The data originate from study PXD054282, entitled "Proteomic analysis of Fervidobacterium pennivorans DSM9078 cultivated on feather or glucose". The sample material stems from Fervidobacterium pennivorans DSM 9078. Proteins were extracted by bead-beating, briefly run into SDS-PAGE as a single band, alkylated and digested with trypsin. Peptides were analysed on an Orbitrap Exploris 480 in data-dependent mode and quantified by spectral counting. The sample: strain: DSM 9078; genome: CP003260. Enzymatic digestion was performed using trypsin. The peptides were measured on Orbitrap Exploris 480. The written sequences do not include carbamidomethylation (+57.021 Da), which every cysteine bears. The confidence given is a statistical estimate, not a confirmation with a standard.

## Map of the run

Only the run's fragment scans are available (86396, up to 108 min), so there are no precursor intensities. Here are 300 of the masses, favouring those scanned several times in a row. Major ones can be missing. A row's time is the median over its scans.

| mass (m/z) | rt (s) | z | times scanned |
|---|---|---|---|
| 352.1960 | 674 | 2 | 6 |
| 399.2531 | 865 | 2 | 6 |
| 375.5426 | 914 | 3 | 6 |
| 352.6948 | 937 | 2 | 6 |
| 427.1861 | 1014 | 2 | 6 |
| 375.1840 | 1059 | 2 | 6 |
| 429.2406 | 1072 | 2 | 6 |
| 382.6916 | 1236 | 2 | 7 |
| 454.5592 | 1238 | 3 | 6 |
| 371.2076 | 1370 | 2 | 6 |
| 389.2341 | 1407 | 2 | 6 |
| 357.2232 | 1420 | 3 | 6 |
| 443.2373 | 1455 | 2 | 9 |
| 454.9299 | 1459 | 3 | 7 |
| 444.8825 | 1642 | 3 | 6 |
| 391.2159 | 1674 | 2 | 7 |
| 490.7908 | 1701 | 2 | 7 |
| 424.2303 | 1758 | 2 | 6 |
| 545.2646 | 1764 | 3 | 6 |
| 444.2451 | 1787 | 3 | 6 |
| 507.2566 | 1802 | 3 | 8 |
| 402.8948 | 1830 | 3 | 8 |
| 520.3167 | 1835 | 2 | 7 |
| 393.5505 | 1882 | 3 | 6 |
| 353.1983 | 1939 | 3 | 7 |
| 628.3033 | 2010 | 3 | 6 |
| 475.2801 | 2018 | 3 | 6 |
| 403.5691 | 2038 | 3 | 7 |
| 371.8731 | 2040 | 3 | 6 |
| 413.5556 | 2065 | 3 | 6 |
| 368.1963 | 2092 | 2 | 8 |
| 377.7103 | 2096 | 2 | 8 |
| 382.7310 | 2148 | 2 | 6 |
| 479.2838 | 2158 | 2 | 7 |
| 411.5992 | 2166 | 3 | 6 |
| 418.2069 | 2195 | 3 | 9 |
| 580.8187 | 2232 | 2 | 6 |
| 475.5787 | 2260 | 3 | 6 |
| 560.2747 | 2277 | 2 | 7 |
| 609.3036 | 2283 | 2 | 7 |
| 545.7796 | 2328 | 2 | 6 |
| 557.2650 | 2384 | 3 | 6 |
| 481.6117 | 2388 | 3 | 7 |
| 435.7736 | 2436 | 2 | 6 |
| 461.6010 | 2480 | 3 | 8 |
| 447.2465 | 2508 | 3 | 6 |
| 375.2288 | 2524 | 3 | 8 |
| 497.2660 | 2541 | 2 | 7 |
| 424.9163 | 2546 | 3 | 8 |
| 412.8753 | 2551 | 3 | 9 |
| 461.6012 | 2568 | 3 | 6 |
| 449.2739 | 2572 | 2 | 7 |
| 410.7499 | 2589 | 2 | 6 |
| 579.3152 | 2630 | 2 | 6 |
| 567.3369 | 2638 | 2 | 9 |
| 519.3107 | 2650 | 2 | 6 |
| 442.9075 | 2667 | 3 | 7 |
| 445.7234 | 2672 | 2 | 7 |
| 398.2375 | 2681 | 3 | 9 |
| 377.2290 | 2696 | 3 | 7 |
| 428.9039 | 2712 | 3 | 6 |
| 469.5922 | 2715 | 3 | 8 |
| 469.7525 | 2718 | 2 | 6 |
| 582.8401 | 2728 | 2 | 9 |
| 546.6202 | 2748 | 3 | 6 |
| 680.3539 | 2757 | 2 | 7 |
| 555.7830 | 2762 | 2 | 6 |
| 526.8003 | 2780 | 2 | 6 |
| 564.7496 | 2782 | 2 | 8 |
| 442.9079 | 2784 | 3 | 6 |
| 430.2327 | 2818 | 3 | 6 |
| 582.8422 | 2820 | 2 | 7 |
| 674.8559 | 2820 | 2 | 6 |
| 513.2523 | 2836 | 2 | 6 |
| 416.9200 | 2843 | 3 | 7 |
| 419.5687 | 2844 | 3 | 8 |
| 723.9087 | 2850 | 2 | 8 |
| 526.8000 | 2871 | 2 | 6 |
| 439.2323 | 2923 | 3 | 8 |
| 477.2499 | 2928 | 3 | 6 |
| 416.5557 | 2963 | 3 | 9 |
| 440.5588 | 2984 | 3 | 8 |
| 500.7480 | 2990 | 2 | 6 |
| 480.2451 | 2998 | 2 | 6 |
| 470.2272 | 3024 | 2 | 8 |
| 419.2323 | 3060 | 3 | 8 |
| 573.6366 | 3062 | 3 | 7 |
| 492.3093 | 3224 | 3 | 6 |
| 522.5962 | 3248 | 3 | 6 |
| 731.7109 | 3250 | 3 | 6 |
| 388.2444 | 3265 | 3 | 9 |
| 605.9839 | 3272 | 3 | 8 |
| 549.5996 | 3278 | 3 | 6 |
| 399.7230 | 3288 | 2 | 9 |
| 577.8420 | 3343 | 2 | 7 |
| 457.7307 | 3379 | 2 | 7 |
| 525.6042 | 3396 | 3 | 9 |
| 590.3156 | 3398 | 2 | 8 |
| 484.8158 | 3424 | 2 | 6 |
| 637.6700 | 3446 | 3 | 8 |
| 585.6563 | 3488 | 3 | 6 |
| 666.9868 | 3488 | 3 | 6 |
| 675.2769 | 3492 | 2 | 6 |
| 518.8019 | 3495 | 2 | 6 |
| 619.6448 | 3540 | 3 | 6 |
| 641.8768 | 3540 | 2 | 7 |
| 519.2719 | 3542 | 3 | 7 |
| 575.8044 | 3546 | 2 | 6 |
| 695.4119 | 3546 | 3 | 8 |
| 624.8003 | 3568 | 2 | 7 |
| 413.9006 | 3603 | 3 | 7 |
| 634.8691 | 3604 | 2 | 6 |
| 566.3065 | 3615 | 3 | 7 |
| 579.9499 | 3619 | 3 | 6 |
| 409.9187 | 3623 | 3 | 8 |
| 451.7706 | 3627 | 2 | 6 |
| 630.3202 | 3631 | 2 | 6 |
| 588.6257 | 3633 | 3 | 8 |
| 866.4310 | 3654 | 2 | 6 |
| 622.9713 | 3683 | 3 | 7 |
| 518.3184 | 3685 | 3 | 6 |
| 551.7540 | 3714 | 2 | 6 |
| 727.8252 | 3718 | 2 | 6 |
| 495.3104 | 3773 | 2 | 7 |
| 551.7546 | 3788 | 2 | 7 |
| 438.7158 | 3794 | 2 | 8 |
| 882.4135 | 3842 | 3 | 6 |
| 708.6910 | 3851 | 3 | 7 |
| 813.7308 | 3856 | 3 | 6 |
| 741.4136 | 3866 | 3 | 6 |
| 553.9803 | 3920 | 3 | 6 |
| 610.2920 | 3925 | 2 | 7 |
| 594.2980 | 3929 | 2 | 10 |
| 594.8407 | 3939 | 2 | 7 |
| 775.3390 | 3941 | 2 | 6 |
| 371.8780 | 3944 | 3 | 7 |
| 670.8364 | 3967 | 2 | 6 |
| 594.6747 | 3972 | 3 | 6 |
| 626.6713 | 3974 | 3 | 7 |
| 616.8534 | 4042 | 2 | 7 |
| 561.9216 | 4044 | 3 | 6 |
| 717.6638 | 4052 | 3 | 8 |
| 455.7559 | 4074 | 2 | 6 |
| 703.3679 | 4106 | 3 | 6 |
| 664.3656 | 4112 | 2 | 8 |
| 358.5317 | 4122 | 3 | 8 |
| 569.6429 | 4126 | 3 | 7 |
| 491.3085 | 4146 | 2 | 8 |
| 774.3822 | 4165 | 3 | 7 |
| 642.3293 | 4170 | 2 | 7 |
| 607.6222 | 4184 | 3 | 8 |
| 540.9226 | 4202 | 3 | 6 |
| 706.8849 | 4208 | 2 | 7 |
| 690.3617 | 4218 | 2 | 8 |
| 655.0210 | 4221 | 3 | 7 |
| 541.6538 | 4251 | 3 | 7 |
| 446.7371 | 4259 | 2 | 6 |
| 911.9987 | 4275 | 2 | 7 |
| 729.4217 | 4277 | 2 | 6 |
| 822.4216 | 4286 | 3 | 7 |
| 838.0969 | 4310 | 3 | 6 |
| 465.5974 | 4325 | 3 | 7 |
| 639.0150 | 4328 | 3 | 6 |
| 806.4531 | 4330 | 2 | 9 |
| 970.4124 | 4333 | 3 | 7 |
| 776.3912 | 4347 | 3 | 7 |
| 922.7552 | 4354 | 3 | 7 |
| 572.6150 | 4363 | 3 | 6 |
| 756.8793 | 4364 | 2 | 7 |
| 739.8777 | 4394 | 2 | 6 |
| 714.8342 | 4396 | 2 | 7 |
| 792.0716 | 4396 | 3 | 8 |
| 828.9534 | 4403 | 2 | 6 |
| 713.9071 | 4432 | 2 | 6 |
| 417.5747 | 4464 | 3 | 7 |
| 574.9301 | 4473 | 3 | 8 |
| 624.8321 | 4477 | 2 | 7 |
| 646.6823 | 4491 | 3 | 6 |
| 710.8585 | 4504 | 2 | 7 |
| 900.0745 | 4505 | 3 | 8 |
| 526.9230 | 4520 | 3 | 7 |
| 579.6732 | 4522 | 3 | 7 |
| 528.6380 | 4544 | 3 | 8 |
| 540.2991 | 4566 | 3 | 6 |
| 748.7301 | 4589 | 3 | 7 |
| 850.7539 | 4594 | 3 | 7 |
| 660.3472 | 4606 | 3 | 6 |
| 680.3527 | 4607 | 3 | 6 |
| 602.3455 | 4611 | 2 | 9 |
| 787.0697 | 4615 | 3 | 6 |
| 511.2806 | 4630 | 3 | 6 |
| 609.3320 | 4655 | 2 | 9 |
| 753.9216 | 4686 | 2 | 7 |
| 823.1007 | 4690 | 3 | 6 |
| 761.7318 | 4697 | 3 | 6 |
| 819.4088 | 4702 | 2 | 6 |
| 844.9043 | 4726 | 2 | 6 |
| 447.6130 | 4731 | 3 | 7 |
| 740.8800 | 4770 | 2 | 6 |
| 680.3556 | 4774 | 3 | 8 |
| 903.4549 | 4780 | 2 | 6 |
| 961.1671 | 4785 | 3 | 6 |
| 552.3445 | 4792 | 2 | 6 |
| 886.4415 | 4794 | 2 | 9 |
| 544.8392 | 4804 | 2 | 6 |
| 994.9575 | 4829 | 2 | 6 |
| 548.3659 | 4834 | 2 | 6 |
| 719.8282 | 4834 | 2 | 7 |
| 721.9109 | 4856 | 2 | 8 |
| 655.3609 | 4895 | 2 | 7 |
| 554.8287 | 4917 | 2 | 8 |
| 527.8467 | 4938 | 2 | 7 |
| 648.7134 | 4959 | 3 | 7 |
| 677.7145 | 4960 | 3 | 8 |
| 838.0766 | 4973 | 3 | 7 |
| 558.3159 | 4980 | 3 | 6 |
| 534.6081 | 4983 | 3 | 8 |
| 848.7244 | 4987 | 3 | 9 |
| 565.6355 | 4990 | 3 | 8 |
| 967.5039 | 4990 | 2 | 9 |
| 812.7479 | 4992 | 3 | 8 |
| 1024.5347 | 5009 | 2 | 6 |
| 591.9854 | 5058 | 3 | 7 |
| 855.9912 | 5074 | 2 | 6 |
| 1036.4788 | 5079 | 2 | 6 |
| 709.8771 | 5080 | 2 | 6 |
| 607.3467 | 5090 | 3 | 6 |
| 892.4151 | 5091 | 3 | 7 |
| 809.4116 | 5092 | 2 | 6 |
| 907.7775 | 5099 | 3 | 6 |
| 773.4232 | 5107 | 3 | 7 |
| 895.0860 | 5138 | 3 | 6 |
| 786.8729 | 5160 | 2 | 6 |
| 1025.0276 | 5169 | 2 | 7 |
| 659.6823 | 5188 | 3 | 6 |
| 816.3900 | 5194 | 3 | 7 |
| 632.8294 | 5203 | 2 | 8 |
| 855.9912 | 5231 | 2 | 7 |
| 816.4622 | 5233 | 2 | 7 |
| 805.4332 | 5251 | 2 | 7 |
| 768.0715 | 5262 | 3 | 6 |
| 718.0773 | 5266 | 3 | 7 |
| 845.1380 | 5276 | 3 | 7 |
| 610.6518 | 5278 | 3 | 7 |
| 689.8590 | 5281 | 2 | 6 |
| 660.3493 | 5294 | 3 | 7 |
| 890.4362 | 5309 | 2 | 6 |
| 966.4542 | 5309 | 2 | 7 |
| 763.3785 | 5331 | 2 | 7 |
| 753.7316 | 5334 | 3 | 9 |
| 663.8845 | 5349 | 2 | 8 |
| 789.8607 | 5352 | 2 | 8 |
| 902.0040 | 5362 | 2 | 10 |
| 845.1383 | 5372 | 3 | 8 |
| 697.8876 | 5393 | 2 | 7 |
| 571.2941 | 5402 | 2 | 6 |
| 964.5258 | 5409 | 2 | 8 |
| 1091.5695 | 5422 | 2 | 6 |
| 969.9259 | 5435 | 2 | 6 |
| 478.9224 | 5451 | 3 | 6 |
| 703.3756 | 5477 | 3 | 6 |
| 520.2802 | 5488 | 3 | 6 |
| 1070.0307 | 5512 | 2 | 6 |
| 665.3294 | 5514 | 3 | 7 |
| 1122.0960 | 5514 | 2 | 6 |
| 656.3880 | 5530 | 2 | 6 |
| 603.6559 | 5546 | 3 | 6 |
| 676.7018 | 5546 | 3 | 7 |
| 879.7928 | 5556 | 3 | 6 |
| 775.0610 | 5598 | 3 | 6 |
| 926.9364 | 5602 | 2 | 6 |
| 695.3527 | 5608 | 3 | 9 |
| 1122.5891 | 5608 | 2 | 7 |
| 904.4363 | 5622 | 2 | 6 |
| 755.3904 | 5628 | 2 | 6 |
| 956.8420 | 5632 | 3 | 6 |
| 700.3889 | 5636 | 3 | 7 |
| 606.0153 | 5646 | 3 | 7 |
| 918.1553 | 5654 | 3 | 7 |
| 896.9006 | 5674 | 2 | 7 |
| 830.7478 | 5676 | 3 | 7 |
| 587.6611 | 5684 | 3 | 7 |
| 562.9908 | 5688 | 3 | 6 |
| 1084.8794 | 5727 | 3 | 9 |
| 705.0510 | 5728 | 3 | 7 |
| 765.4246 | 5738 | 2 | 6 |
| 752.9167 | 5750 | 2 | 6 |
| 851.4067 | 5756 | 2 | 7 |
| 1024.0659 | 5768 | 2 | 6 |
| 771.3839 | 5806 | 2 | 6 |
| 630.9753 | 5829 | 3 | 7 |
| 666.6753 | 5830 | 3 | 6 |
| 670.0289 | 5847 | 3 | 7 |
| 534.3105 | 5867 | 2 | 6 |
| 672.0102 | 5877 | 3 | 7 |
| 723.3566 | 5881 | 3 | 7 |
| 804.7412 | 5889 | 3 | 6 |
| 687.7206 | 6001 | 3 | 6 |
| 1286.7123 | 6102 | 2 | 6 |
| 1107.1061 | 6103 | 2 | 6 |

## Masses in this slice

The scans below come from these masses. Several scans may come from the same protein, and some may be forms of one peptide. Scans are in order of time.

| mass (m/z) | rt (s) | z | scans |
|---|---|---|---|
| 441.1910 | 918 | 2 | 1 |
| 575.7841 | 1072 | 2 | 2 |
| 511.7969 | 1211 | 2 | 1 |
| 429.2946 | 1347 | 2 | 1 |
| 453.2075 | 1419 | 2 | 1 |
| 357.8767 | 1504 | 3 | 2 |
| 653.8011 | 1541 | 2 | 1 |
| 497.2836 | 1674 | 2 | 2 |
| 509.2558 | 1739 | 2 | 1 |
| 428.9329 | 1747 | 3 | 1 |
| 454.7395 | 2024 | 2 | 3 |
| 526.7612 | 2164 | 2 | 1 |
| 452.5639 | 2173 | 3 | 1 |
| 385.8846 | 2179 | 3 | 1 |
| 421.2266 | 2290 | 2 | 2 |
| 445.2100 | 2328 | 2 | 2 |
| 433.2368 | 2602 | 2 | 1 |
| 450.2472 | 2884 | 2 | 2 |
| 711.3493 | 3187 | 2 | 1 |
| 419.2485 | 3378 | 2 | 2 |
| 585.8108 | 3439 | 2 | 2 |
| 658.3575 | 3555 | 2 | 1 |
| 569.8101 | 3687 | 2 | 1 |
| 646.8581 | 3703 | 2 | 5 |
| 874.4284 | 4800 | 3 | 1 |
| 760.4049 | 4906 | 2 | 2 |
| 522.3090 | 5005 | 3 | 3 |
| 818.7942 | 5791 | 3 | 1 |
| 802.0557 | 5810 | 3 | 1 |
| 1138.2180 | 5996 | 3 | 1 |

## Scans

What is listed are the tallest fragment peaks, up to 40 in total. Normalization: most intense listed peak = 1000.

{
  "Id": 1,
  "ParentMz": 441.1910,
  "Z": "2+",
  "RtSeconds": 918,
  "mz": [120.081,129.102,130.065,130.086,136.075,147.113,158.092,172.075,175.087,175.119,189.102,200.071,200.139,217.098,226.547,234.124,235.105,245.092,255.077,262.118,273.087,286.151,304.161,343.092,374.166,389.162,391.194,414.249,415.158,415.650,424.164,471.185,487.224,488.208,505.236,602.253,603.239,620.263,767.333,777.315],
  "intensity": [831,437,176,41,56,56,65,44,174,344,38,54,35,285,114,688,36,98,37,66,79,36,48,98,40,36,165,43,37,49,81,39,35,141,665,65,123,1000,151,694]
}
Peak labels:
m/z 175.119: y1
m/z 304.161: y2
m/z 391.194: y3
m/z 505.236: y4
m/z 620.263: y5
m/z 767.333: y6
m/z 262.118: b2
m/z 158.092: y1-NH3
m/z 286.151: y2-H2O
m/z 374.166: y3-NH3
m/z 487.224: y4-H2O
m/z 488.208: y4-NH3
m/z 602.253: y5-H2O
m/z 603.239: y5-NH3
m/z 245.092: b2-NH3
m/z 234.124: a2
m/z 120.081: imm(F)
Rank 1: NFDNSER (very high)
From: PpiC domain-containing protein (Ferpe_1477, H9UDF3)

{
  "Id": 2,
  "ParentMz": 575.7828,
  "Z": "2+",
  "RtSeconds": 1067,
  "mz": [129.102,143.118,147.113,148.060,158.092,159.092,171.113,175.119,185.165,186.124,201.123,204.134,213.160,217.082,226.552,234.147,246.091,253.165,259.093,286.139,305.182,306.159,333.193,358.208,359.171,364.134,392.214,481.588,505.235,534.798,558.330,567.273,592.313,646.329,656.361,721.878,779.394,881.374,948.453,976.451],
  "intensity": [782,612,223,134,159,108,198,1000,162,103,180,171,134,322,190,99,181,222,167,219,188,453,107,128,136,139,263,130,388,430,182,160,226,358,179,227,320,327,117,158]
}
Peak labels:
m/z 175.119: y1
m/z 505.235: y4
m/z 881.374: y7
m/z 646.329: b5
m/z 976.451: b8
m/z 158.092: y1-NH3
m/z 253.165: b2-NH3
m/z 948.453: a8
m/z 567.273: parent-NH3^2
Rank 1: LRNFDNSER (high)
From: PpiC domain-containing protein (Ferpe_1477, H9UDF3)

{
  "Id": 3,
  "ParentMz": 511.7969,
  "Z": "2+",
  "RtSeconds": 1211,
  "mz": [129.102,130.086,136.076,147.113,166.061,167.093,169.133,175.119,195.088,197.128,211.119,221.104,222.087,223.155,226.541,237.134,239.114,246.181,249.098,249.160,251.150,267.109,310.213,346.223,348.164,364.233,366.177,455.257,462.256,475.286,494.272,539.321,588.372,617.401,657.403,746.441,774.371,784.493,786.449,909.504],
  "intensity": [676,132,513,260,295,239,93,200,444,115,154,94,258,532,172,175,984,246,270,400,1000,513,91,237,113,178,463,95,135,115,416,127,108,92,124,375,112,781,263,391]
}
Peak labels:
m/z 147.113: y1
m/z 617.401: y5
m/z 746.441: y6
m/z 909.504: y7
m/z 455.257: y7^2
m/z 129.102: y1-H2O
m/z 130.086: y1-NH3
m/z 249.160: a2
m/z 136.076: imm(Y)
Rank 1: IYEQLTKK (very high)
From: Dephospho-CoA kinase (coaE, H9UDI6)

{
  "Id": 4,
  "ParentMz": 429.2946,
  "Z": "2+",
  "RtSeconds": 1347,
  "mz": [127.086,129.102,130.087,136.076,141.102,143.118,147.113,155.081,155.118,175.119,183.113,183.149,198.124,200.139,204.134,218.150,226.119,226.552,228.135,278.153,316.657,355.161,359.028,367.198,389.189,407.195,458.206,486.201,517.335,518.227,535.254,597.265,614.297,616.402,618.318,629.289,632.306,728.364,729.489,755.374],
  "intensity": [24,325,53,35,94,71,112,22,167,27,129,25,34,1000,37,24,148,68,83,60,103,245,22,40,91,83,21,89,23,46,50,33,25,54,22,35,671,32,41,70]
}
Peak labels:
m/z 147.113: y1
m/z 517.335: y4
m/z 616.402: y5
m/z 729.489: y6
m/z 129.102: y1-H2O
m/z 130.087: y1-NH3
Rank 1: KIVKELK (moderate)
From: DUF4015 domain-containing protein (Ferpe_1150, H9UCK7), if the peptide is right

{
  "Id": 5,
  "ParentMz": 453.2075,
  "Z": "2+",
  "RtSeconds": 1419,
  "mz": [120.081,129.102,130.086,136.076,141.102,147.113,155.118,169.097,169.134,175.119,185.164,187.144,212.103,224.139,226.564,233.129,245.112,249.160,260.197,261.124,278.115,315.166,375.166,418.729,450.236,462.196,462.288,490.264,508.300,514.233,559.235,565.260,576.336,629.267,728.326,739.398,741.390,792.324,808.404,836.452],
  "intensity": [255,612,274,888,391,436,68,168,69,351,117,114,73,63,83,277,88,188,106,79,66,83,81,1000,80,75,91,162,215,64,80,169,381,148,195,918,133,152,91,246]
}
Peak labels:
m/z 147.113: y1
m/z 514.233: y4
m/z 629.267: y5
m/z 792.324: y6
m/z 129.102: y1-H2O
m/z 130.086: y1-NH3
m/z 450.236: y4-CH4SO
m/z 565.260: y5-CH4SO
m/z 728.326: y6-CH4SO
m/z 249.160: a2
m/z 136.076: imm(Y)
Rank 1: LYDM(+15.99)GYK (high)
From: PpiC domain-containing protein (Ferpe_1477, H9UDF3)

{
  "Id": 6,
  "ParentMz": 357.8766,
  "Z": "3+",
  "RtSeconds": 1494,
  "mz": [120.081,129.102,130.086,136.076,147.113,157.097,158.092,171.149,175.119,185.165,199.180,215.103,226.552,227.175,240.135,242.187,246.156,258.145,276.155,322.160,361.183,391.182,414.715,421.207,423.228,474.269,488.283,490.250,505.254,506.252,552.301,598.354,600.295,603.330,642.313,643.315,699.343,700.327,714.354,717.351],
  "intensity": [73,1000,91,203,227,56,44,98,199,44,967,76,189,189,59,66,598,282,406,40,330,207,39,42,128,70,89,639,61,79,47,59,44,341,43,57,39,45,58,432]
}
Peak labels:
m/z 175.119: y1
m/z 246.156: y2
m/z 361.183: y3
m/z 474.269: y4
m/z 717.351: y6
m/z 423.228: y7^2
m/z 227.175: b2
m/z 598.354: b5
m/z 158.092: y1-NH3
m/z 699.343: y6-H2O
m/z 700.327: y6-NH3
m/z 414.715: y7-NH3^2
m/z 199.180: a2
m/z 242.187: int. LK
Rank 1: LLKNELDAR (very high)
From: Dephospho-CoA kinase (coaE, H9UDI6)

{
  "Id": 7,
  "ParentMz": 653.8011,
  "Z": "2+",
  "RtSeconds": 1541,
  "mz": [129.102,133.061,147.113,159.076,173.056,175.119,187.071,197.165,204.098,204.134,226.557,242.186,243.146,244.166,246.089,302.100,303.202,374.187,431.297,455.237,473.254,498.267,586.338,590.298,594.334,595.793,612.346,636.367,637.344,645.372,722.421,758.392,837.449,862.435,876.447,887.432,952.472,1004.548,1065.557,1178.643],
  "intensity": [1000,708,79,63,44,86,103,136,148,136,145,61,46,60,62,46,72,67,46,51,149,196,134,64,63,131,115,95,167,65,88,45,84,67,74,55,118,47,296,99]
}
Peak labels:
m/z 133.061: y1
m/z 204.098: y2
m/z 246.089: b2
m/z 374.187: b3
m/z 473.254: b4
m/z 586.338: b5
m/z 758.392: b7
m/z 887.432: b8
m/z 187.071: y2-NH3
m/z 302.100: int. GDE
Rank 1: MNKVLGDEESAN (very high)
From: PpiC domain-containing protein (Ferpe_1477, H9UDF3)

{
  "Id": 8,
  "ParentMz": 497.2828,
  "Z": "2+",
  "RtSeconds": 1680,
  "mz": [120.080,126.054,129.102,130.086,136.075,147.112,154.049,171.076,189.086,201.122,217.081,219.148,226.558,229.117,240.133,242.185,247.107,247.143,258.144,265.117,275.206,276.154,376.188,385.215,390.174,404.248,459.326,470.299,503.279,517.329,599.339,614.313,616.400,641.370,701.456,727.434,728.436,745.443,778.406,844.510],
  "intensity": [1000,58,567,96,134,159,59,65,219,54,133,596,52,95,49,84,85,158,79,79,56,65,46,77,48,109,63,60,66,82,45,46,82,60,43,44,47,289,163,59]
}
Peak labels:
m/z 147.112: y1
m/z 275.206: y2
m/z 459.326: y4
m/z 701.456: y6
m/z 129.102: y1-H2O
m/z 130.086: y1-NH3
m/z 265.117: a2
m/z 136.075: imm(Y)
Rank 1: EYEIAIKK (moderate); alternatively EYELAIKK (very low)
From: PpiC domain-containing protein (Ferpe_1477, H9UDF3)
Another precursor seems to contribute: FVEVIKEK, charge 2, m/z 496.29; its peaks: b2 247.143, y2 276.154, b3 376.188, y3 404.248, y5 616.400, y6 745.443, y7 844.510

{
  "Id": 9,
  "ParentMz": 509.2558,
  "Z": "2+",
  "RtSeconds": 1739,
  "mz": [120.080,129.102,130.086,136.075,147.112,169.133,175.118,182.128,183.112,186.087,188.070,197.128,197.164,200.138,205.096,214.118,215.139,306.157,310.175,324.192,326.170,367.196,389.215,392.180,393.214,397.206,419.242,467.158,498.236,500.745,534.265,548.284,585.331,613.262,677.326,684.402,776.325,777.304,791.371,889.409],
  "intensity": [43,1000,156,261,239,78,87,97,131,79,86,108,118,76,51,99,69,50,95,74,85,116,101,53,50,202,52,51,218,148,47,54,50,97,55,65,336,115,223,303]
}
Peak labels:
m/z 147.112: y1
m/z 310.175: y2
m/z 367.196: y3
m/z 498.236: y4
m/z 613.262: y5
m/z 776.325: y6
m/z 889.409: y7
m/z 129.102: y1-H2O
m/z 130.086: y1-NH3
m/z 500.745: parent-NH3^2
m/z 392.180: int. LYD
m/z 467.158: int. YDMG
m/z 136.075: imm(Y)
Rank 1: KLYDMGYK (very high)
From: PpiC domain-containing protein (Ferpe_1477, H9UDF3)

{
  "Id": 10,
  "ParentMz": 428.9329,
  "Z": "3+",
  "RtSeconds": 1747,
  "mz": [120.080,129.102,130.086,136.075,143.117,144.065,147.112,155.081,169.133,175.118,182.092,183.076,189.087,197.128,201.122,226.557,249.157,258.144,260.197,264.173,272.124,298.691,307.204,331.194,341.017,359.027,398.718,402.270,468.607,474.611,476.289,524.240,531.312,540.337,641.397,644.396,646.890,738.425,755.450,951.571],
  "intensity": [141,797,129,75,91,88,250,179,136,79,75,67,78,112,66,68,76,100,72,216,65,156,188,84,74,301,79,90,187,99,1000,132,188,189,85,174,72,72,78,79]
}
Peak labels:
m/z 147.112: y1
m/z 260.197: y2
m/z 402.270: y4
m/z 531.312: y5
m/z 644.396: y6
m/z 641.397: b6
m/z 129.102: y1-H2O
m/z 130.086: y1-NH3
Rank 1: KGKDIVIEAAIK (high)
From: Dephospho-CoA kinase (coaE, H9UDI6)

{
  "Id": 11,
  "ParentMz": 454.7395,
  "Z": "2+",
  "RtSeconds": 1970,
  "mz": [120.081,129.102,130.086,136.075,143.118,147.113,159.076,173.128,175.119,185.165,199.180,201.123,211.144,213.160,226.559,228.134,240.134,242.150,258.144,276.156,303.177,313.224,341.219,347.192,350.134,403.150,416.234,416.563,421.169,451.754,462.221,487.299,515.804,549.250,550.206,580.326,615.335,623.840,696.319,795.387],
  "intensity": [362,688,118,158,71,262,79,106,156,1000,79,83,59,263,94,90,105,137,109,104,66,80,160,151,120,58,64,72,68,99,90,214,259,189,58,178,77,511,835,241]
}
Peak labels:
m/z 147.113: y1
m/z 276.156: y2
m/z 347.192: y3
m/z 462.221: y4
m/z 549.250: y5
m/z 696.319: y6
m/z 795.387: y7
m/z 213.160: b2
m/z 129.102: y1-H2O
m/z 130.086: y1-NH3
m/z 258.144: y2-H2O
m/z 185.165: a2
m/z 350.134: int. FSD
m/z 421.169: int. FSDA
m/z 120.081: imm(F)
Rank 1: IVFSDAEK (very high)
From: Dephospho-CoA kinase (coaE, H9UDI6)

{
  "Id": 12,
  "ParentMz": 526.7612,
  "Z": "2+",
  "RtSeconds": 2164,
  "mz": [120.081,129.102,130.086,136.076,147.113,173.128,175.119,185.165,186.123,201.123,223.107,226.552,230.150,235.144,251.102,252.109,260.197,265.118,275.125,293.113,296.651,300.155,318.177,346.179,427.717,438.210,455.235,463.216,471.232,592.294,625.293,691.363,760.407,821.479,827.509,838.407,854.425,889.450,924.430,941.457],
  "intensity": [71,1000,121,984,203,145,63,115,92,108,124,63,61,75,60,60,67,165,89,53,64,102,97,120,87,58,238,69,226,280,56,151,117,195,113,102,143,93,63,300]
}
Peak labels:
m/z 147.113: y1
m/z 760.407: y6
m/z 889.450: y7
m/z 293.113: b2
m/z 129.102: y1-H2O
m/z 130.086: y1-NH3
m/z 265.118: a2
m/z 136.076: imm(Y)
Rank 1: YEEELIEK (high)
From: Dephospho-CoA kinase (coaE, H9UDI6)

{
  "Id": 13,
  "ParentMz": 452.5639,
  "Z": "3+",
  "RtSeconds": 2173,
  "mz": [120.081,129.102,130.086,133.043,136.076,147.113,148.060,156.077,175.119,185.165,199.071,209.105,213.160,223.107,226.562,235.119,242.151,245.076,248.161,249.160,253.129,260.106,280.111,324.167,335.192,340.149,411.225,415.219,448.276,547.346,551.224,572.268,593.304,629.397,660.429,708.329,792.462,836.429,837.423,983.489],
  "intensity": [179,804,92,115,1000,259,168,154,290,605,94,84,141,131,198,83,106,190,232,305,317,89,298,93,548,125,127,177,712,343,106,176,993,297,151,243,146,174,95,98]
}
Peak labels:
m/z 175.119: y1
m/z 593.304: y5
m/z 708.329: y6
m/z 836.429: y7
m/z 983.489: y8
m/z 572.268: y9^2
m/z 213.160: b2
m/z 185.165: a2
m/z 551.224: int. CFKD
m/z 120.081: imm(F)
m/z 133.043: imm(C(cam))
m/z 136.076: imm(Y)
Rank 1: IVCFKDPSYAR (very high)
From: DUF4015 domain-containing protein (Ferpe_1150, H9UCK7)
Another precursor seems to contribute: EDLVISTK, charge 2, m/z 452.75; its peaks: y1 147.113, b2 245.076, y2 248.161, y3 335.192, y4 448.276, y5 547.346, y6 660.429

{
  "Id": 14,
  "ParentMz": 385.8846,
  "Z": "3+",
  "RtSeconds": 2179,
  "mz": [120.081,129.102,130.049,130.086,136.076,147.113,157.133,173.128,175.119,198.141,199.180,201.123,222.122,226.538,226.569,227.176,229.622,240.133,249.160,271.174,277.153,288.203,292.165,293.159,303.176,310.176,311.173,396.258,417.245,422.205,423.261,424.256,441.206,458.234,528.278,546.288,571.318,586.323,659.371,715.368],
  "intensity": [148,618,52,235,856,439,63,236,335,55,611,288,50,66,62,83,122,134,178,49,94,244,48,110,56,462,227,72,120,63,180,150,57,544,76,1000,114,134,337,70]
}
Peak labels:
m/z 147.113: y1
m/z 310.176: y2
m/z 423.261: y3
m/z 586.323: y4
m/z 715.368: y5
m/z 129.102: y1-H2O
m/z 130.086: y1-NH3
m/z 292.165: y2-H2O
m/z 240.133: b2-NH3
m/z 120.081: b2-H2O^2
m/z 311.173: b3-NH3
m/z 424.256: b4-NH3
m/z 277.153: b5-NH3^2
m/z 136.076: imm(Y)
Rank 1: QKALEYLYK (very high)
From: PpiC domain-containing protein (Ferpe_1477, H9UDF3)

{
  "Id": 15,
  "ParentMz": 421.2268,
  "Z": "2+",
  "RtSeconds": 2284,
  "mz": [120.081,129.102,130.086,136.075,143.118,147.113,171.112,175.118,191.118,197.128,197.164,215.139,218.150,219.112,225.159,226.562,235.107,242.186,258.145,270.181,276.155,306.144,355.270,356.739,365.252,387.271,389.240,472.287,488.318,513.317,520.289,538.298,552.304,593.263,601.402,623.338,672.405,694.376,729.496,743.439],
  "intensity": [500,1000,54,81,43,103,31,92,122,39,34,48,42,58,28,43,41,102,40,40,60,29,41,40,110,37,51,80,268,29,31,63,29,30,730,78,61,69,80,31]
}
Peak labels:
m/z 147.113: y1
m/z 276.155: y2
m/z 389.240: y3
m/z 552.304: y4
m/z 623.338: y5
m/z 694.376: y6
m/z 219.112: b2
m/z 129.102: y1-H2O
m/z 130.086: y1-NH3
m/z 258.145: y2-H2O
m/z 191.118: a2
m/z 306.144: int. AAY
m/z 120.081: imm(F)
m/z 136.075: imm(Y)
Rank 1: FAAYLEK (very high)
From: PpiC domain-containing protein (Ferpe_1477, H9UDF3)
Another precursor seems to contribute: LKITLVR, charge 2, m/z 421.79; its peaks: y1 175.118, b2 242.186, b3 355.270, y3 387.271, y4 488.318, y5 601.402, y6 729.496

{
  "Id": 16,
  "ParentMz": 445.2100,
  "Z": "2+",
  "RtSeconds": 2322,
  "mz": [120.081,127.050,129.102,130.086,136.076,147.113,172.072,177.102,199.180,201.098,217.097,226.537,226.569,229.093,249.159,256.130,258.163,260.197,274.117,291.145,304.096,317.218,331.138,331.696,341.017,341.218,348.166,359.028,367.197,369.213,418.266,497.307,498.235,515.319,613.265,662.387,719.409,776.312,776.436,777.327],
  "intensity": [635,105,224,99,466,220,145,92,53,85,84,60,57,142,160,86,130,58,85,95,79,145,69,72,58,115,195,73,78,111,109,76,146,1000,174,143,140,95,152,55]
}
Compared with scan 5, the neutral mass is about 16.00 Da lighter. Shared peaks include scan 5's y1. Moved by the same mass: scan 5's y4 to 498.235, y5 to 613.265.
Peak labels:
m/z 147.113: y1
m/z 367.197: y3
m/z 498.235: y4
m/z 613.265: y5
m/z 129.102: y1-H2O
m/z 130.086: y1-NH3
m/z 249.159: a2
m/z 304.096: int. DMG
m/z 136.076: imm(Y)
Rank 1: LYDMGYK (high)
From: PpiC domain-containing protein (Ferpe_1477, H9UDF3)
Another precursor seems to contribute: GGGGFPTGLK, charge 2, m/z 445.74; its peaks: b3 172.072, b4 229.093, y2 260.197, y3 317.218, y4 418.266, y5 515.319, y6 662.387, y7 719.409

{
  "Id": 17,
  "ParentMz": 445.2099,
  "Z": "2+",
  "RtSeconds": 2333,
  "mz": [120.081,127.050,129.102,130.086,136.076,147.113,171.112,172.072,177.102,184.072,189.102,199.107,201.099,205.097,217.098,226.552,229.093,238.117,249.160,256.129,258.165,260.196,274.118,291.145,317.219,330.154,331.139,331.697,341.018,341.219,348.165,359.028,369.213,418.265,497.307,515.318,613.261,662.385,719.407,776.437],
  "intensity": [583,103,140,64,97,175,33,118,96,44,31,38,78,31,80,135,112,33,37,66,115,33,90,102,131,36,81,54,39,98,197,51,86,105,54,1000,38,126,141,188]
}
Peak labels:
m/z 147.113: y1
m/z 613.261: y5
m/z 129.102: y1-H2O
m/z 130.086: y1-NH3
m/z 249.160: a2
m/z 136.076: imm(Y)
Rank 1: LYDMGYK (low)
From: PpiC domain-containing protein (Ferpe_1477, H9UDF3), if the peptide is right
Another precursor seems to contribute: GGGGFPTGLK, charge 2, m/z 445.74; its peaks: b3 172.072, b4 229.093, y2 260.196, y3 317.219, y4 418.265, y5 515.318, y6 662.385, y7 719.407

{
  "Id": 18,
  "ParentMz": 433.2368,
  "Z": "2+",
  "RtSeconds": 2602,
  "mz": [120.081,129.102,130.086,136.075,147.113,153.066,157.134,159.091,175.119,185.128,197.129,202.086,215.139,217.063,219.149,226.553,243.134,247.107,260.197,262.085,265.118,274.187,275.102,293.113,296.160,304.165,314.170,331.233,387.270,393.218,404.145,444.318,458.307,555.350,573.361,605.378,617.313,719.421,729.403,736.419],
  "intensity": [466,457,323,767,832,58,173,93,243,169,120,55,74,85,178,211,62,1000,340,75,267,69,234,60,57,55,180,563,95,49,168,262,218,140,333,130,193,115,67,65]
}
Peak labels:
m/z 147.113: y1
m/z 260.197: y2
m/z 331.233: y3
m/z 444.318: y4
m/z 573.361: y5
m/z 736.419: y6
m/z 293.113: b2
m/z 129.102: y1-H2O
m/z 130.086: y1-NH3
m/z 555.350: y5-H2O
m/z 275.102: b2-H2O
m/z 404.145: b3-H2O
m/z 265.118: a2
m/z 157.134: int. IA-CO
m/z 185.128: int. IA
m/z 215.139: int. EI-CO
m/z 243.134: int. EI
m/z 296.160: int. EIA-H2O
m/z 314.170: int. EIA
m/z 136.075: imm(Y)
Rank 1: EYEIAIK (moderate); alternatively EYELAIK (very low)
From: PpiC domain-containing protein (Ferpe_1477, H9UDF3)
Another precursor seems to contribute: M(+15.99)NFALVR, charge 2, m/z 433.73; its peaks: y1 175.119, b2 262.085, y2 274.187, y3 387.270, y4 458.307, y5 605.378, y6 719.421

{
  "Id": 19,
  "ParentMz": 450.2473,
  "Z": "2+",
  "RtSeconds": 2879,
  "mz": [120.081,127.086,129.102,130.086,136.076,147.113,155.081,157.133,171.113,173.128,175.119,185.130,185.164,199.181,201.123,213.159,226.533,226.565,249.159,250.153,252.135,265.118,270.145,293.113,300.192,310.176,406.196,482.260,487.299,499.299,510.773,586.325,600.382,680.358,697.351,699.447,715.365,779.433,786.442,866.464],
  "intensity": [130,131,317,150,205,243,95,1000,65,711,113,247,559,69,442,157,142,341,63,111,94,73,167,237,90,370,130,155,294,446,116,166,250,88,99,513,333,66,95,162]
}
Relative to scan 14, this peptide measures about 256.15 Da lighter. Shared peaks include scan 14's y1, y2, y4 and y5.
Peak labels:
m/z 147.113: y1
m/z 310.176: y2
m/z 586.325: y4
m/z 715.365: y5
m/z 185.130: b2
m/z 129.102: y1-H2O
m/z 130.086: y1-NH3
m/z 697.351: y5-H2O
m/z 157.133: a2
m/z 406.196: int. LEY
m/z 136.076: imm(Y)
Rank 1: ALEYLYK (very high)
From: PpiC domain-containing protein (Ferpe_1477, H9UDF3)

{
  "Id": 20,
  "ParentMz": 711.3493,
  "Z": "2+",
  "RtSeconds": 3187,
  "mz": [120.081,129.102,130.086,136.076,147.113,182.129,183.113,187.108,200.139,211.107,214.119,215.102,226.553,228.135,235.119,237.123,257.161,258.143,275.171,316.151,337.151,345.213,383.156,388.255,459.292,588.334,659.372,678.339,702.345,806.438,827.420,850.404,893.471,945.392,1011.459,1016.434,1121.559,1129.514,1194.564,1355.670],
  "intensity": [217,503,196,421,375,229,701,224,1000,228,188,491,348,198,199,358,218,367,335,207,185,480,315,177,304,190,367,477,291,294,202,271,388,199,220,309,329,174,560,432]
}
Peak labels:
m/z 147.113: y1
m/z 275.171: y2
m/z 388.255: y3
m/z 459.292: y4
m/z 588.334: y5
m/z 659.372: y6
m/z 806.438: y7
m/z 893.471: y8
m/z 1194.564: y11
m/z 228.135: b2
m/z 129.102: y1-H2O
m/z 130.086: y1-NH3
m/z 258.143: y2-NH3
m/z 211.107: b2-NH3
m/z 383.156: b4-NH3
m/z 945.392: b9-H2O
m/z 1016.434: b10-H2O
m/z 1129.514: b11-H2O
m/z 200.139: a2
m/z 257.161: a3
m/z 702.345: parent-H2O^2
m/z 120.081: imm(F)
Rank 1: QVGDESFAEAIQK (very high)
From: DUF4015 domain-containing protein (Ferpe_1150, H9UCK7)

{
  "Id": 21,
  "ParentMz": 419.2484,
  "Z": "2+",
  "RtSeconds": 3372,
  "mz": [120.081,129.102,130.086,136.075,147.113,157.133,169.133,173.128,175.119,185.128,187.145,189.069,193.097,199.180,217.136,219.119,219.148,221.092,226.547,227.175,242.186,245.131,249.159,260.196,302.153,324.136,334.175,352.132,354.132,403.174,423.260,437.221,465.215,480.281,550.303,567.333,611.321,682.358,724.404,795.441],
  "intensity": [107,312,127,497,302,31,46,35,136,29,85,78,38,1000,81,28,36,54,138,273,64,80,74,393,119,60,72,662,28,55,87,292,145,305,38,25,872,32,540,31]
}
Peak labels:
m/z 147.113: y1
m/z 260.196: y2
m/z 423.260: y3
m/z 480.281: y4
m/z 611.321: y5
m/z 724.404: y6
m/z 227.175: b2
m/z 129.102: y1-H2O
m/z 130.086: y1-NH3
m/z 242.186: y2-H2O
m/z 199.180: a2
m/z 189.069: int. MG
m/z 193.097: int. GY-CO
m/z 217.136: int. LM-CO
m/z 221.092: int. GY
m/z 245.131: int. LM
m/z 302.153: int. LMG
m/z 334.175: int. GYI
m/z 352.132: int. MGY
m/z 465.215: int. LMGY
m/z 136.075: imm(Y)
Rank 1: ILMGYIK (very high)
From: PpiC domain-containing protein (Ferpe_1477, H9UDF3)

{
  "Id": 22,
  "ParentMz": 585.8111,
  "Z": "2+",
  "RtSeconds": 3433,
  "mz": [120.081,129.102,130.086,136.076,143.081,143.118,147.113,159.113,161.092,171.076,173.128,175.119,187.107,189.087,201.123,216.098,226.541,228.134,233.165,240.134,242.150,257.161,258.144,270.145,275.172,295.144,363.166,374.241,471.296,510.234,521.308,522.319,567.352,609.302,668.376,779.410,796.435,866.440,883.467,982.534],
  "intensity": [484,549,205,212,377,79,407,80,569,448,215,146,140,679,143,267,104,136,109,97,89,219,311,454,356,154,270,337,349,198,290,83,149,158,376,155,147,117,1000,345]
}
Peak labels:
m/z 147.113: y1
m/z 275.172: y2
m/z 374.241: y3
m/z 521.308: y4
m/z 668.376: y5
m/z 796.435: y6
m/z 883.467: y7
m/z 982.534: y8
m/z 189.087: b2
m/z 129.102: y1-H2O
m/z 130.086: y1-NH3
m/z 257.161: y2-H2O
m/z 258.144: y2-NH3
m/z 779.410: y6-NH3
m/z 866.440: y7-NH3
m/z 171.076: b2-H2O
m/z 270.145: b3-H2O
m/z 161.092: a2
m/z 159.113: int. VS-CO
m/z 173.128: int. TV-CO
m/z 187.107: int. VS
m/z 201.123: int. TV
m/z 216.098: int. SQ
m/z 228.134: int. VQ
m/z 295.144: int. FF
m/z 363.166: int. SQF
m/z 510.234: int. SQFF
m/z 120.081: imm(F)
Rank 1: STVSQFFVQK (very high)
From: Dephospho-CoA kinase (coaE, H9UDI6)

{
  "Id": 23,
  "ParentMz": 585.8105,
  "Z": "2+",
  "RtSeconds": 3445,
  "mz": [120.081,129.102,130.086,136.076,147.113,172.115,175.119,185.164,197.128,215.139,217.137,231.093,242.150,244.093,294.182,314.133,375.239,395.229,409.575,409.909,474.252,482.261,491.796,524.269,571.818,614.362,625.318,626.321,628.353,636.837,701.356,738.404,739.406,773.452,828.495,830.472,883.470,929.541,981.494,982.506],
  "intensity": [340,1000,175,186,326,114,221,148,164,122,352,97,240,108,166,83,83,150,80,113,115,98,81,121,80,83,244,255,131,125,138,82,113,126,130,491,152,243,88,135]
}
Peak labels:
m/z 147.113: y1
m/z 883.470: y7
m/z 129.102: y1-H2O
m/z 130.086: y1-NH3
m/z 120.081: imm(F)
Rank 1: STVSQFFVQK (low)
From: Dephospho-CoA kinase (coaE, H9UDI6), if the peptide is right

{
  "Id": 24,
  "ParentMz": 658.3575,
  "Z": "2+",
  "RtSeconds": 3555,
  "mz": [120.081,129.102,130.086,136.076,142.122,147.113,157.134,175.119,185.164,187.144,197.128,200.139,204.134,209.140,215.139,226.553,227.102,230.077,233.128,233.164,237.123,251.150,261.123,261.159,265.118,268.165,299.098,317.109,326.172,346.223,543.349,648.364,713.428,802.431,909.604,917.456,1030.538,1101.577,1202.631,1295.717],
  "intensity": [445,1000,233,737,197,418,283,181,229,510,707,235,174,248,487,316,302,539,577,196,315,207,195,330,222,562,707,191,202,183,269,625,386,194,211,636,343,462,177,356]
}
Peak labels:
m/z 147.113: y1
m/z 802.431: y7
m/z 917.456: y8
m/z 1030.538: y9
m/z 1101.577: y10
m/z 1202.631: y11
m/z 215.139: b2
m/z 129.102: y1-H2O
m/z 130.086: y1-NH3
m/z 197.128: b2-H2O
m/z 268.165: b3-H2O
m/z 187.144: a2
Rank 1: ITAIDDANLIEK (very high)
From: PpiC domain-containing protein (Ferpe_1477, H9UDF3)

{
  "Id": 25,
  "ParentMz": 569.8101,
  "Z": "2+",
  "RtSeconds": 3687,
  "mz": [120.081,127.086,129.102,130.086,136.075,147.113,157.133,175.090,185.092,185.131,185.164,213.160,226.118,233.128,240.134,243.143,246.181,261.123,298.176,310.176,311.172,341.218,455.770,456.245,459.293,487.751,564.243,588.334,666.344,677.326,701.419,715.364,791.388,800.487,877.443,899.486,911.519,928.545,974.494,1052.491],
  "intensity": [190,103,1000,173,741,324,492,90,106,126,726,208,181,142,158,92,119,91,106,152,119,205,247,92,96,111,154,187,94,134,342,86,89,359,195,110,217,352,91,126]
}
Compared with scan 14, this peptide measures about 17.03 Da lighter. Shared peaks include scan 14's y1, y2 and y5.
Peak labels:
m/z 147.113: y1
m/z 310.176: y2
m/z 715.364: y5
m/z 899.486: y7
m/z 240.134: b2
m/z 311.172: b3
m/z 129.102: y1-H2O
m/z 130.086: y1-NH3
m/z 974.494: b8-H2O
m/z 487.751: b8-H2O^2
m/z 136.075: imm(Y)
Rank 1: (-17.03)-QKALEYLYK (very high)
From: PpiC domain-containing protein (Ferpe_1477, H9UDF3)

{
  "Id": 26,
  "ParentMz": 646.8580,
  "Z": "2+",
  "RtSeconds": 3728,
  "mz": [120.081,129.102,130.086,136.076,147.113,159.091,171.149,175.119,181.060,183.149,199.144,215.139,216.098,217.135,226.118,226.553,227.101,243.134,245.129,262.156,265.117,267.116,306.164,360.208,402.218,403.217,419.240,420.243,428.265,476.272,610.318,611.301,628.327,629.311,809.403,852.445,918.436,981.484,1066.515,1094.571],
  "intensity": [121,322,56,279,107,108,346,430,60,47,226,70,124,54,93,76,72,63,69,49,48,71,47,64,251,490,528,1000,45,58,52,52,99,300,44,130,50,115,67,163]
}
Peak labels:
m/z 147.113: y1
m/z 476.272: y4
m/z 852.445: y7
m/z 981.484: y8
m/z 1094.571: y9
m/z 199.144: b2
m/z 129.102: y1-H2O
m/z 130.086: y1-NH3
m/z 171.149: a2
m/z 136.076: imm(Y)
Rank 1: VVLEYNVELSK (very high)
From: PpiC domain-containing protein (Ferpe_1477, H9UDF3)

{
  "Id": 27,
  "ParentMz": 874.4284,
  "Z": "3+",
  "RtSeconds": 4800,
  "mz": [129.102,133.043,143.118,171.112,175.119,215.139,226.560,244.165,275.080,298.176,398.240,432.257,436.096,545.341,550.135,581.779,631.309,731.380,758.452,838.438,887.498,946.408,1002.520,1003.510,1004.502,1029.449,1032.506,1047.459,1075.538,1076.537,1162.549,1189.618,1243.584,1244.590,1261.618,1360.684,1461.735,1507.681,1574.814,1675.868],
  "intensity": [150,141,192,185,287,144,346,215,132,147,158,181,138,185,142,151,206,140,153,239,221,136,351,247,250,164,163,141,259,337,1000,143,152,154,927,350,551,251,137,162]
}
Peak labels:
m/z 175.119: y1
m/z 432.257: y3
m/z 545.341: y4
m/z 758.452: y6
m/z 887.498: y7
m/z 1002.520: y8
m/z 1162.549: y9
m/z 581.779: y9^2
m/z 1261.618: y10
m/z 631.309: y10^2
m/z 1461.735: y12
m/z 731.380: y12^2
m/z 1574.814: y13
m/z 1675.868: y14
m/z 838.438: y14^2
m/z 1032.506: y17^2
m/z 171.112: b2
m/z 398.240: b4
m/z 946.408: b8
m/z 1047.459: b9
m/z 1029.449: b9-H2O
m/z 1243.584: b11-H2O
m/z 143.118: a2
m/z 215.139: int. IT
m/z 275.080: int. NC
m/z 436.096: int. CCD
m/z 550.135: int. NCCD
m/z 133.043: imm(C(cam))
m/z 1244.590: b11-H2O M+1
Rank 1: LGINCCDITITVVCDENVIKER (very high)
From: Dephospho-CoA kinase (coaE, H9UDI6)

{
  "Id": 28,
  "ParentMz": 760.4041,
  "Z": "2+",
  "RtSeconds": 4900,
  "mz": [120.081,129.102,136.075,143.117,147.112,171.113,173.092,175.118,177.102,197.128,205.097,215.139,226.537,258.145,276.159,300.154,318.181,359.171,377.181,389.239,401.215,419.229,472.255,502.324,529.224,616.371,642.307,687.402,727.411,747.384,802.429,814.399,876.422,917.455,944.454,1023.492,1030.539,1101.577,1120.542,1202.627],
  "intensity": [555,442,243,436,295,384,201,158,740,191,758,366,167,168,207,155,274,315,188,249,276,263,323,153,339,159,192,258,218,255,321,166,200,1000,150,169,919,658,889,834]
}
Relative to scan 24, the neutral mass is about 204.09 Da heavier. The peaks in common include that scan's y1, y7, y8, y9, y10 and y11. Shifted by that mass: scan 24's b2 to 419.229 (b4 here).
Peak labels:
m/z 147.112: y1
m/z 276.159: y2
m/z 389.239: y3
m/z 502.324: y4
m/z 616.371: y5
m/z 687.402: y6
m/z 802.429: y7
m/z 917.455: y8
m/z 1030.539: y9
m/z 1101.577: y10
m/z 1202.627: y11
m/z 205.097: b2
m/z 318.181: b3
m/z 419.229: b4
m/z 129.102: y1-H2O
m/z 258.145: y2-H2O
m/z 401.215: b4-H2O
m/z 472.255: b5-H2O
m/z 177.102: a2
m/z 173.092: int. TA
m/z 197.128: int. IT-H2O
m/z 215.139: int. IT
m/z 300.154: int. AID
m/z 120.081: imm(F)
Rank 1: GFITAIDDANLIEK (very high)
From: PpiC domain-containing protein (Ferpe_1477, H9UDF3)

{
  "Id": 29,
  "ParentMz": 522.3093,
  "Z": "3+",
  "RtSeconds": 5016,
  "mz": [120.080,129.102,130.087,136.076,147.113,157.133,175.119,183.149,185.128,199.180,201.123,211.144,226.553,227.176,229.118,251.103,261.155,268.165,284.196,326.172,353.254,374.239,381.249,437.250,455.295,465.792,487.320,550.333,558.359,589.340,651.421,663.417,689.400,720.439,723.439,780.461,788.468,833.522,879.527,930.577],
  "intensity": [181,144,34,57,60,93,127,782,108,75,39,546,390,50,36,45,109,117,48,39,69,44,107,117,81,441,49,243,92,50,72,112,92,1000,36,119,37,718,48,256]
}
Peak labels:
m/z 147.113: y1
m/z 589.340: y5
m/z 185.128: b2
m/z 129.102: y1-H2O
m/z 130.087: y1-NH3
m/z 157.133: a2
Rank 1: LALLESIVHPTMLK (low)
From: Dephospho-CoA kinase (coaE, H9UDI6), if the peptide is right
Another precursor seems to contribute: LPLGLLYVR, charge 2, m/z 522.33; its peaks: y1 175.119, b2 211.144, b4 381.249, y3 437.250, y4 550.333, y5 663.417, y6 720.439, y7 833.522, y8 930.577

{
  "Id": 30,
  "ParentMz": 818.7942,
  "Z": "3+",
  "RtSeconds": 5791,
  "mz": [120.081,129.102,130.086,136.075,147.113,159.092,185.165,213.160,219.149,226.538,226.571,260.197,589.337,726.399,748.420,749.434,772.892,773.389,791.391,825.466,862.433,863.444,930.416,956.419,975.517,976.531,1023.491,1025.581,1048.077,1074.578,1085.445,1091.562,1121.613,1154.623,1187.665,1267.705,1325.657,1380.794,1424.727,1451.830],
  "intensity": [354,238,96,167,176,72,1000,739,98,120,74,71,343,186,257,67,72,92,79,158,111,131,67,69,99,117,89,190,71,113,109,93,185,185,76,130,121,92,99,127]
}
Peak labels:
m/z 147.113: y1
m/z 260.197: y2
m/z 589.337: y5
m/z 726.399: y6
m/z 825.466: y7
m/z 1025.581: y9
m/z 1154.623: y10
m/z 1267.705: y11
m/z 1380.794: y12
m/z 1451.830: y13
m/z 1048.077: y19^2
m/z 1121.613: y20^2
m/z 213.160: b2
m/z 1074.578: b10
m/z 1187.665: b11
m/z 129.102: y1-H2O
m/z 130.086: y1-NH3
m/z 185.165: a2
m/z 120.081: imm(F)
Rank 1: IVFSDAEKLALLESIVHPTMLK (very high)
From: Dephospho-CoA kinase (coaE, H9UDI6)

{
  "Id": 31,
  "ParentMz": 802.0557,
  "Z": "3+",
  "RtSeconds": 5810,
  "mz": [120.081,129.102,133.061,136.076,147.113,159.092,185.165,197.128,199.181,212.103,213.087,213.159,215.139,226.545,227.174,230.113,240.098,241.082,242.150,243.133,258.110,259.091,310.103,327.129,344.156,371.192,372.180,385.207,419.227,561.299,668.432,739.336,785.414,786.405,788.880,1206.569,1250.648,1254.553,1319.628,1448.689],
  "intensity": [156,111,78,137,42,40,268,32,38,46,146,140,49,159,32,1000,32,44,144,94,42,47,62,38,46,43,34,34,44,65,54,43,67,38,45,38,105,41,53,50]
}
Peak labels:
m/z 133.061: y1
m/z 230.113: y2
m/z 344.156: y3
m/z 213.159: b2
m/z 385.207: b4
m/z 1206.569: b11
m/z 1448.689: b13
m/z 788.880: b14^2
m/z 212.103: y2-H2O
m/z 213.087: y2-NH3
m/z 327.129: y3-NH3
m/z 185.165: a2
m/z 199.181: int. LL-CO
m/z 215.139: int. LE-CO
m/z 227.174: int. LL
m/z 240.098: int. EQ-H2O
m/z 241.082: int. EE-H2O
m/z 242.150: int. QL
m/z 243.133: int. LE
m/z 258.110: int. EQ
m/z 259.091: int. EE
m/z 371.192: int. LEQ
m/z 136.076: imm(Y)
Rank 1: VLGDEESANKYLEQLLEENPN (high)
From: PpiC domain-containing protein (Ferpe_1477, H9UDF3)

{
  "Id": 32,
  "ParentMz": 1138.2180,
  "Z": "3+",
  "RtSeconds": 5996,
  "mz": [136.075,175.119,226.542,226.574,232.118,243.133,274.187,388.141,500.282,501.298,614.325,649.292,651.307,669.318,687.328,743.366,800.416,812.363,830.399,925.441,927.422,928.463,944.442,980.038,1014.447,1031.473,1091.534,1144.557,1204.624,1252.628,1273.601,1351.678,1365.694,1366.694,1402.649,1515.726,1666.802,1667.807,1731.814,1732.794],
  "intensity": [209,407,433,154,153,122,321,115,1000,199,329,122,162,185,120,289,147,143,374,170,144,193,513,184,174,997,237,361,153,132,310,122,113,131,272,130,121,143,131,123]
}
Peak labels:
m/z 175.119: y1
m/z 274.187: y2
m/z 500.282: y4
m/z 614.325: y5
m/z 743.366: y6
m/z 830.399: y7
m/z 944.442: y8
m/z 1031.473: y9
m/z 1144.557: y10
m/z 1273.601: y11
m/z 1402.649: y12
m/z 1515.726: y13
m/z 1731.814: y15
m/z 687.328: b7
m/z 800.416: b8
m/z 1091.534: b10
m/z 1204.624: b11
m/z 927.422: y8-NH3
m/z 1014.447: y9-NH3
m/z 669.318: b7-H2O
m/z 243.133: int. EL
m/z 136.075: imm(Y)
Rank 1: NGDTLSVLQYIYSNLSELEELSNSENPEVR (very high)
From: PpiC domain-containing protein (Ferpe_1477, H9UDF3)

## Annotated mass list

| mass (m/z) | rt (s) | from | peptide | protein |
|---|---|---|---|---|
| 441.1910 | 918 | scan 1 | NFDNSER | PpiC domain-containing protein (H9UDF3) |
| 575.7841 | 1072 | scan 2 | LRNFDNSER | PpiC domain-containing protein (H9UDF3) |
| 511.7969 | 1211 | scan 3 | IYEQLTKK | coaE |
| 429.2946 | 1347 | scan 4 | KIVKELK (uncertain) | DUF4015 domain-containing protein (H9UCK7), if the peptide is right |
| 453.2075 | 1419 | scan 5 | LYDM(+15.99)GYK | PpiC domain-containing protein (H9UDF3) |
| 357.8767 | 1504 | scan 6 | LLKNELDAR | coaE |
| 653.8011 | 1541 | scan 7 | MNKVLGDEESAN | PpiC domain-containing protein (H9UDF3) |
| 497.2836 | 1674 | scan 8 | EYEIAIKK (I or L uncertain) | PpiC domain-containing protein (H9UDF3) |
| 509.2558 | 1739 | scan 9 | KLYDMGYK | PpiC domain-containing protein (H9UDF3) |
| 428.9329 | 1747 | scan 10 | KGKDIVIEAAIK | coaE |
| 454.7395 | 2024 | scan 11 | IVFSDAEK | coaE |
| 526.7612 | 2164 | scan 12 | YEEELIEK | coaE |
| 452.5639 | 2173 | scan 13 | IVCFKDPSYAR | DUF4015 domain-containing protein (H9UCK7) |
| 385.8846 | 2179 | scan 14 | QKALEYLYK | PpiC domain-containing protein (H9UDF3) |
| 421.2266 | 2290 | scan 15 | FAAYLEK | PpiC domain-containing protein (H9UDF3) |
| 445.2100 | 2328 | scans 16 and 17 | LYDMGYK | PpiC domain-containing protein (H9UDF3) |
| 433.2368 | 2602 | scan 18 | EYEIAIK (I or L uncertain) | PpiC domain-containing protein (H9UDF3) |
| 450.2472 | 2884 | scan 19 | ALEYLYK | PpiC domain-containing protein (H9UDF3) |
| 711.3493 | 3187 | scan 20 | QVGDESFAEAIQK | DUF4015 domain-containing protein (H9UCK7) |
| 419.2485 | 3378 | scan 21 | ILMGYIK | PpiC domain-containing protein (H9UDF3) |
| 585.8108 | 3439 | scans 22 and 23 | STVSQFFVQK | coaE |
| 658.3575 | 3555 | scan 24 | ITAIDDANLIEK | PpiC domain-containing protein (H9UDF3) |
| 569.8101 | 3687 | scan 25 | (-17.03)-QKALEYLYK | PpiC domain-containing protein (H9UDF3) |
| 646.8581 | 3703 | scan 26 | VVLEYNVELSK | PpiC domain-containing protein (H9UDF3) |
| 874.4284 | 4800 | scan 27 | LGINCCDITITVVCDENVIKER | coaE |
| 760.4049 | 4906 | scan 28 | GFITAIDDANLIEK | PpiC domain-containing protein (H9UDF3) |
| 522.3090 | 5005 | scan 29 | LALLESIVHPTMLK (only a guess) | coaE, if the peptide is right |
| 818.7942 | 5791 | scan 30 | IVFSDAEKLALLESIVHPTMLK | coaE |
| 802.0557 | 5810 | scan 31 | VLGDEESANKYLEQLLEENPN | PpiC domain-containing protein (H9UDF3) |
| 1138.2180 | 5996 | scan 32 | NGDTLSVLQYIYSNLSELEELSNSENPEVR | PpiC domain-containing protein (H9UDF3) |

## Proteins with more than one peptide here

- Scans 1, 2, 5, 7, 8, 9, 14, 15, 16, 18, 19, 21, 24, 25, 26, 28, 31 and 32: 16 peptides of PpiC domain-containing protein (Ferpe_1477, H9UDF3). These scans cover residues 31-37, 305-318, 322-336 and 344-433 of its 441 residues. Scan 17 may belong here too.
- Scans 3, 6, 10, 11, 12, 22, 27 and 30: 8 peptides of Dephospho-CoA kinase (coaE, H9UDI6). These scans cover residues 14-23, 60-102, 105-126, 131-138 and 169-176 of its 179 residues. Scans 23 and 29 may belong here too.
- Scans 13 and 20: 2 peptides of DUF4015 domain-containing protein (Ferpe_1150, H9UCK7). These scans cover residues 380-390 and 463-475 of its 622 residues. Scan 4 may belong here too.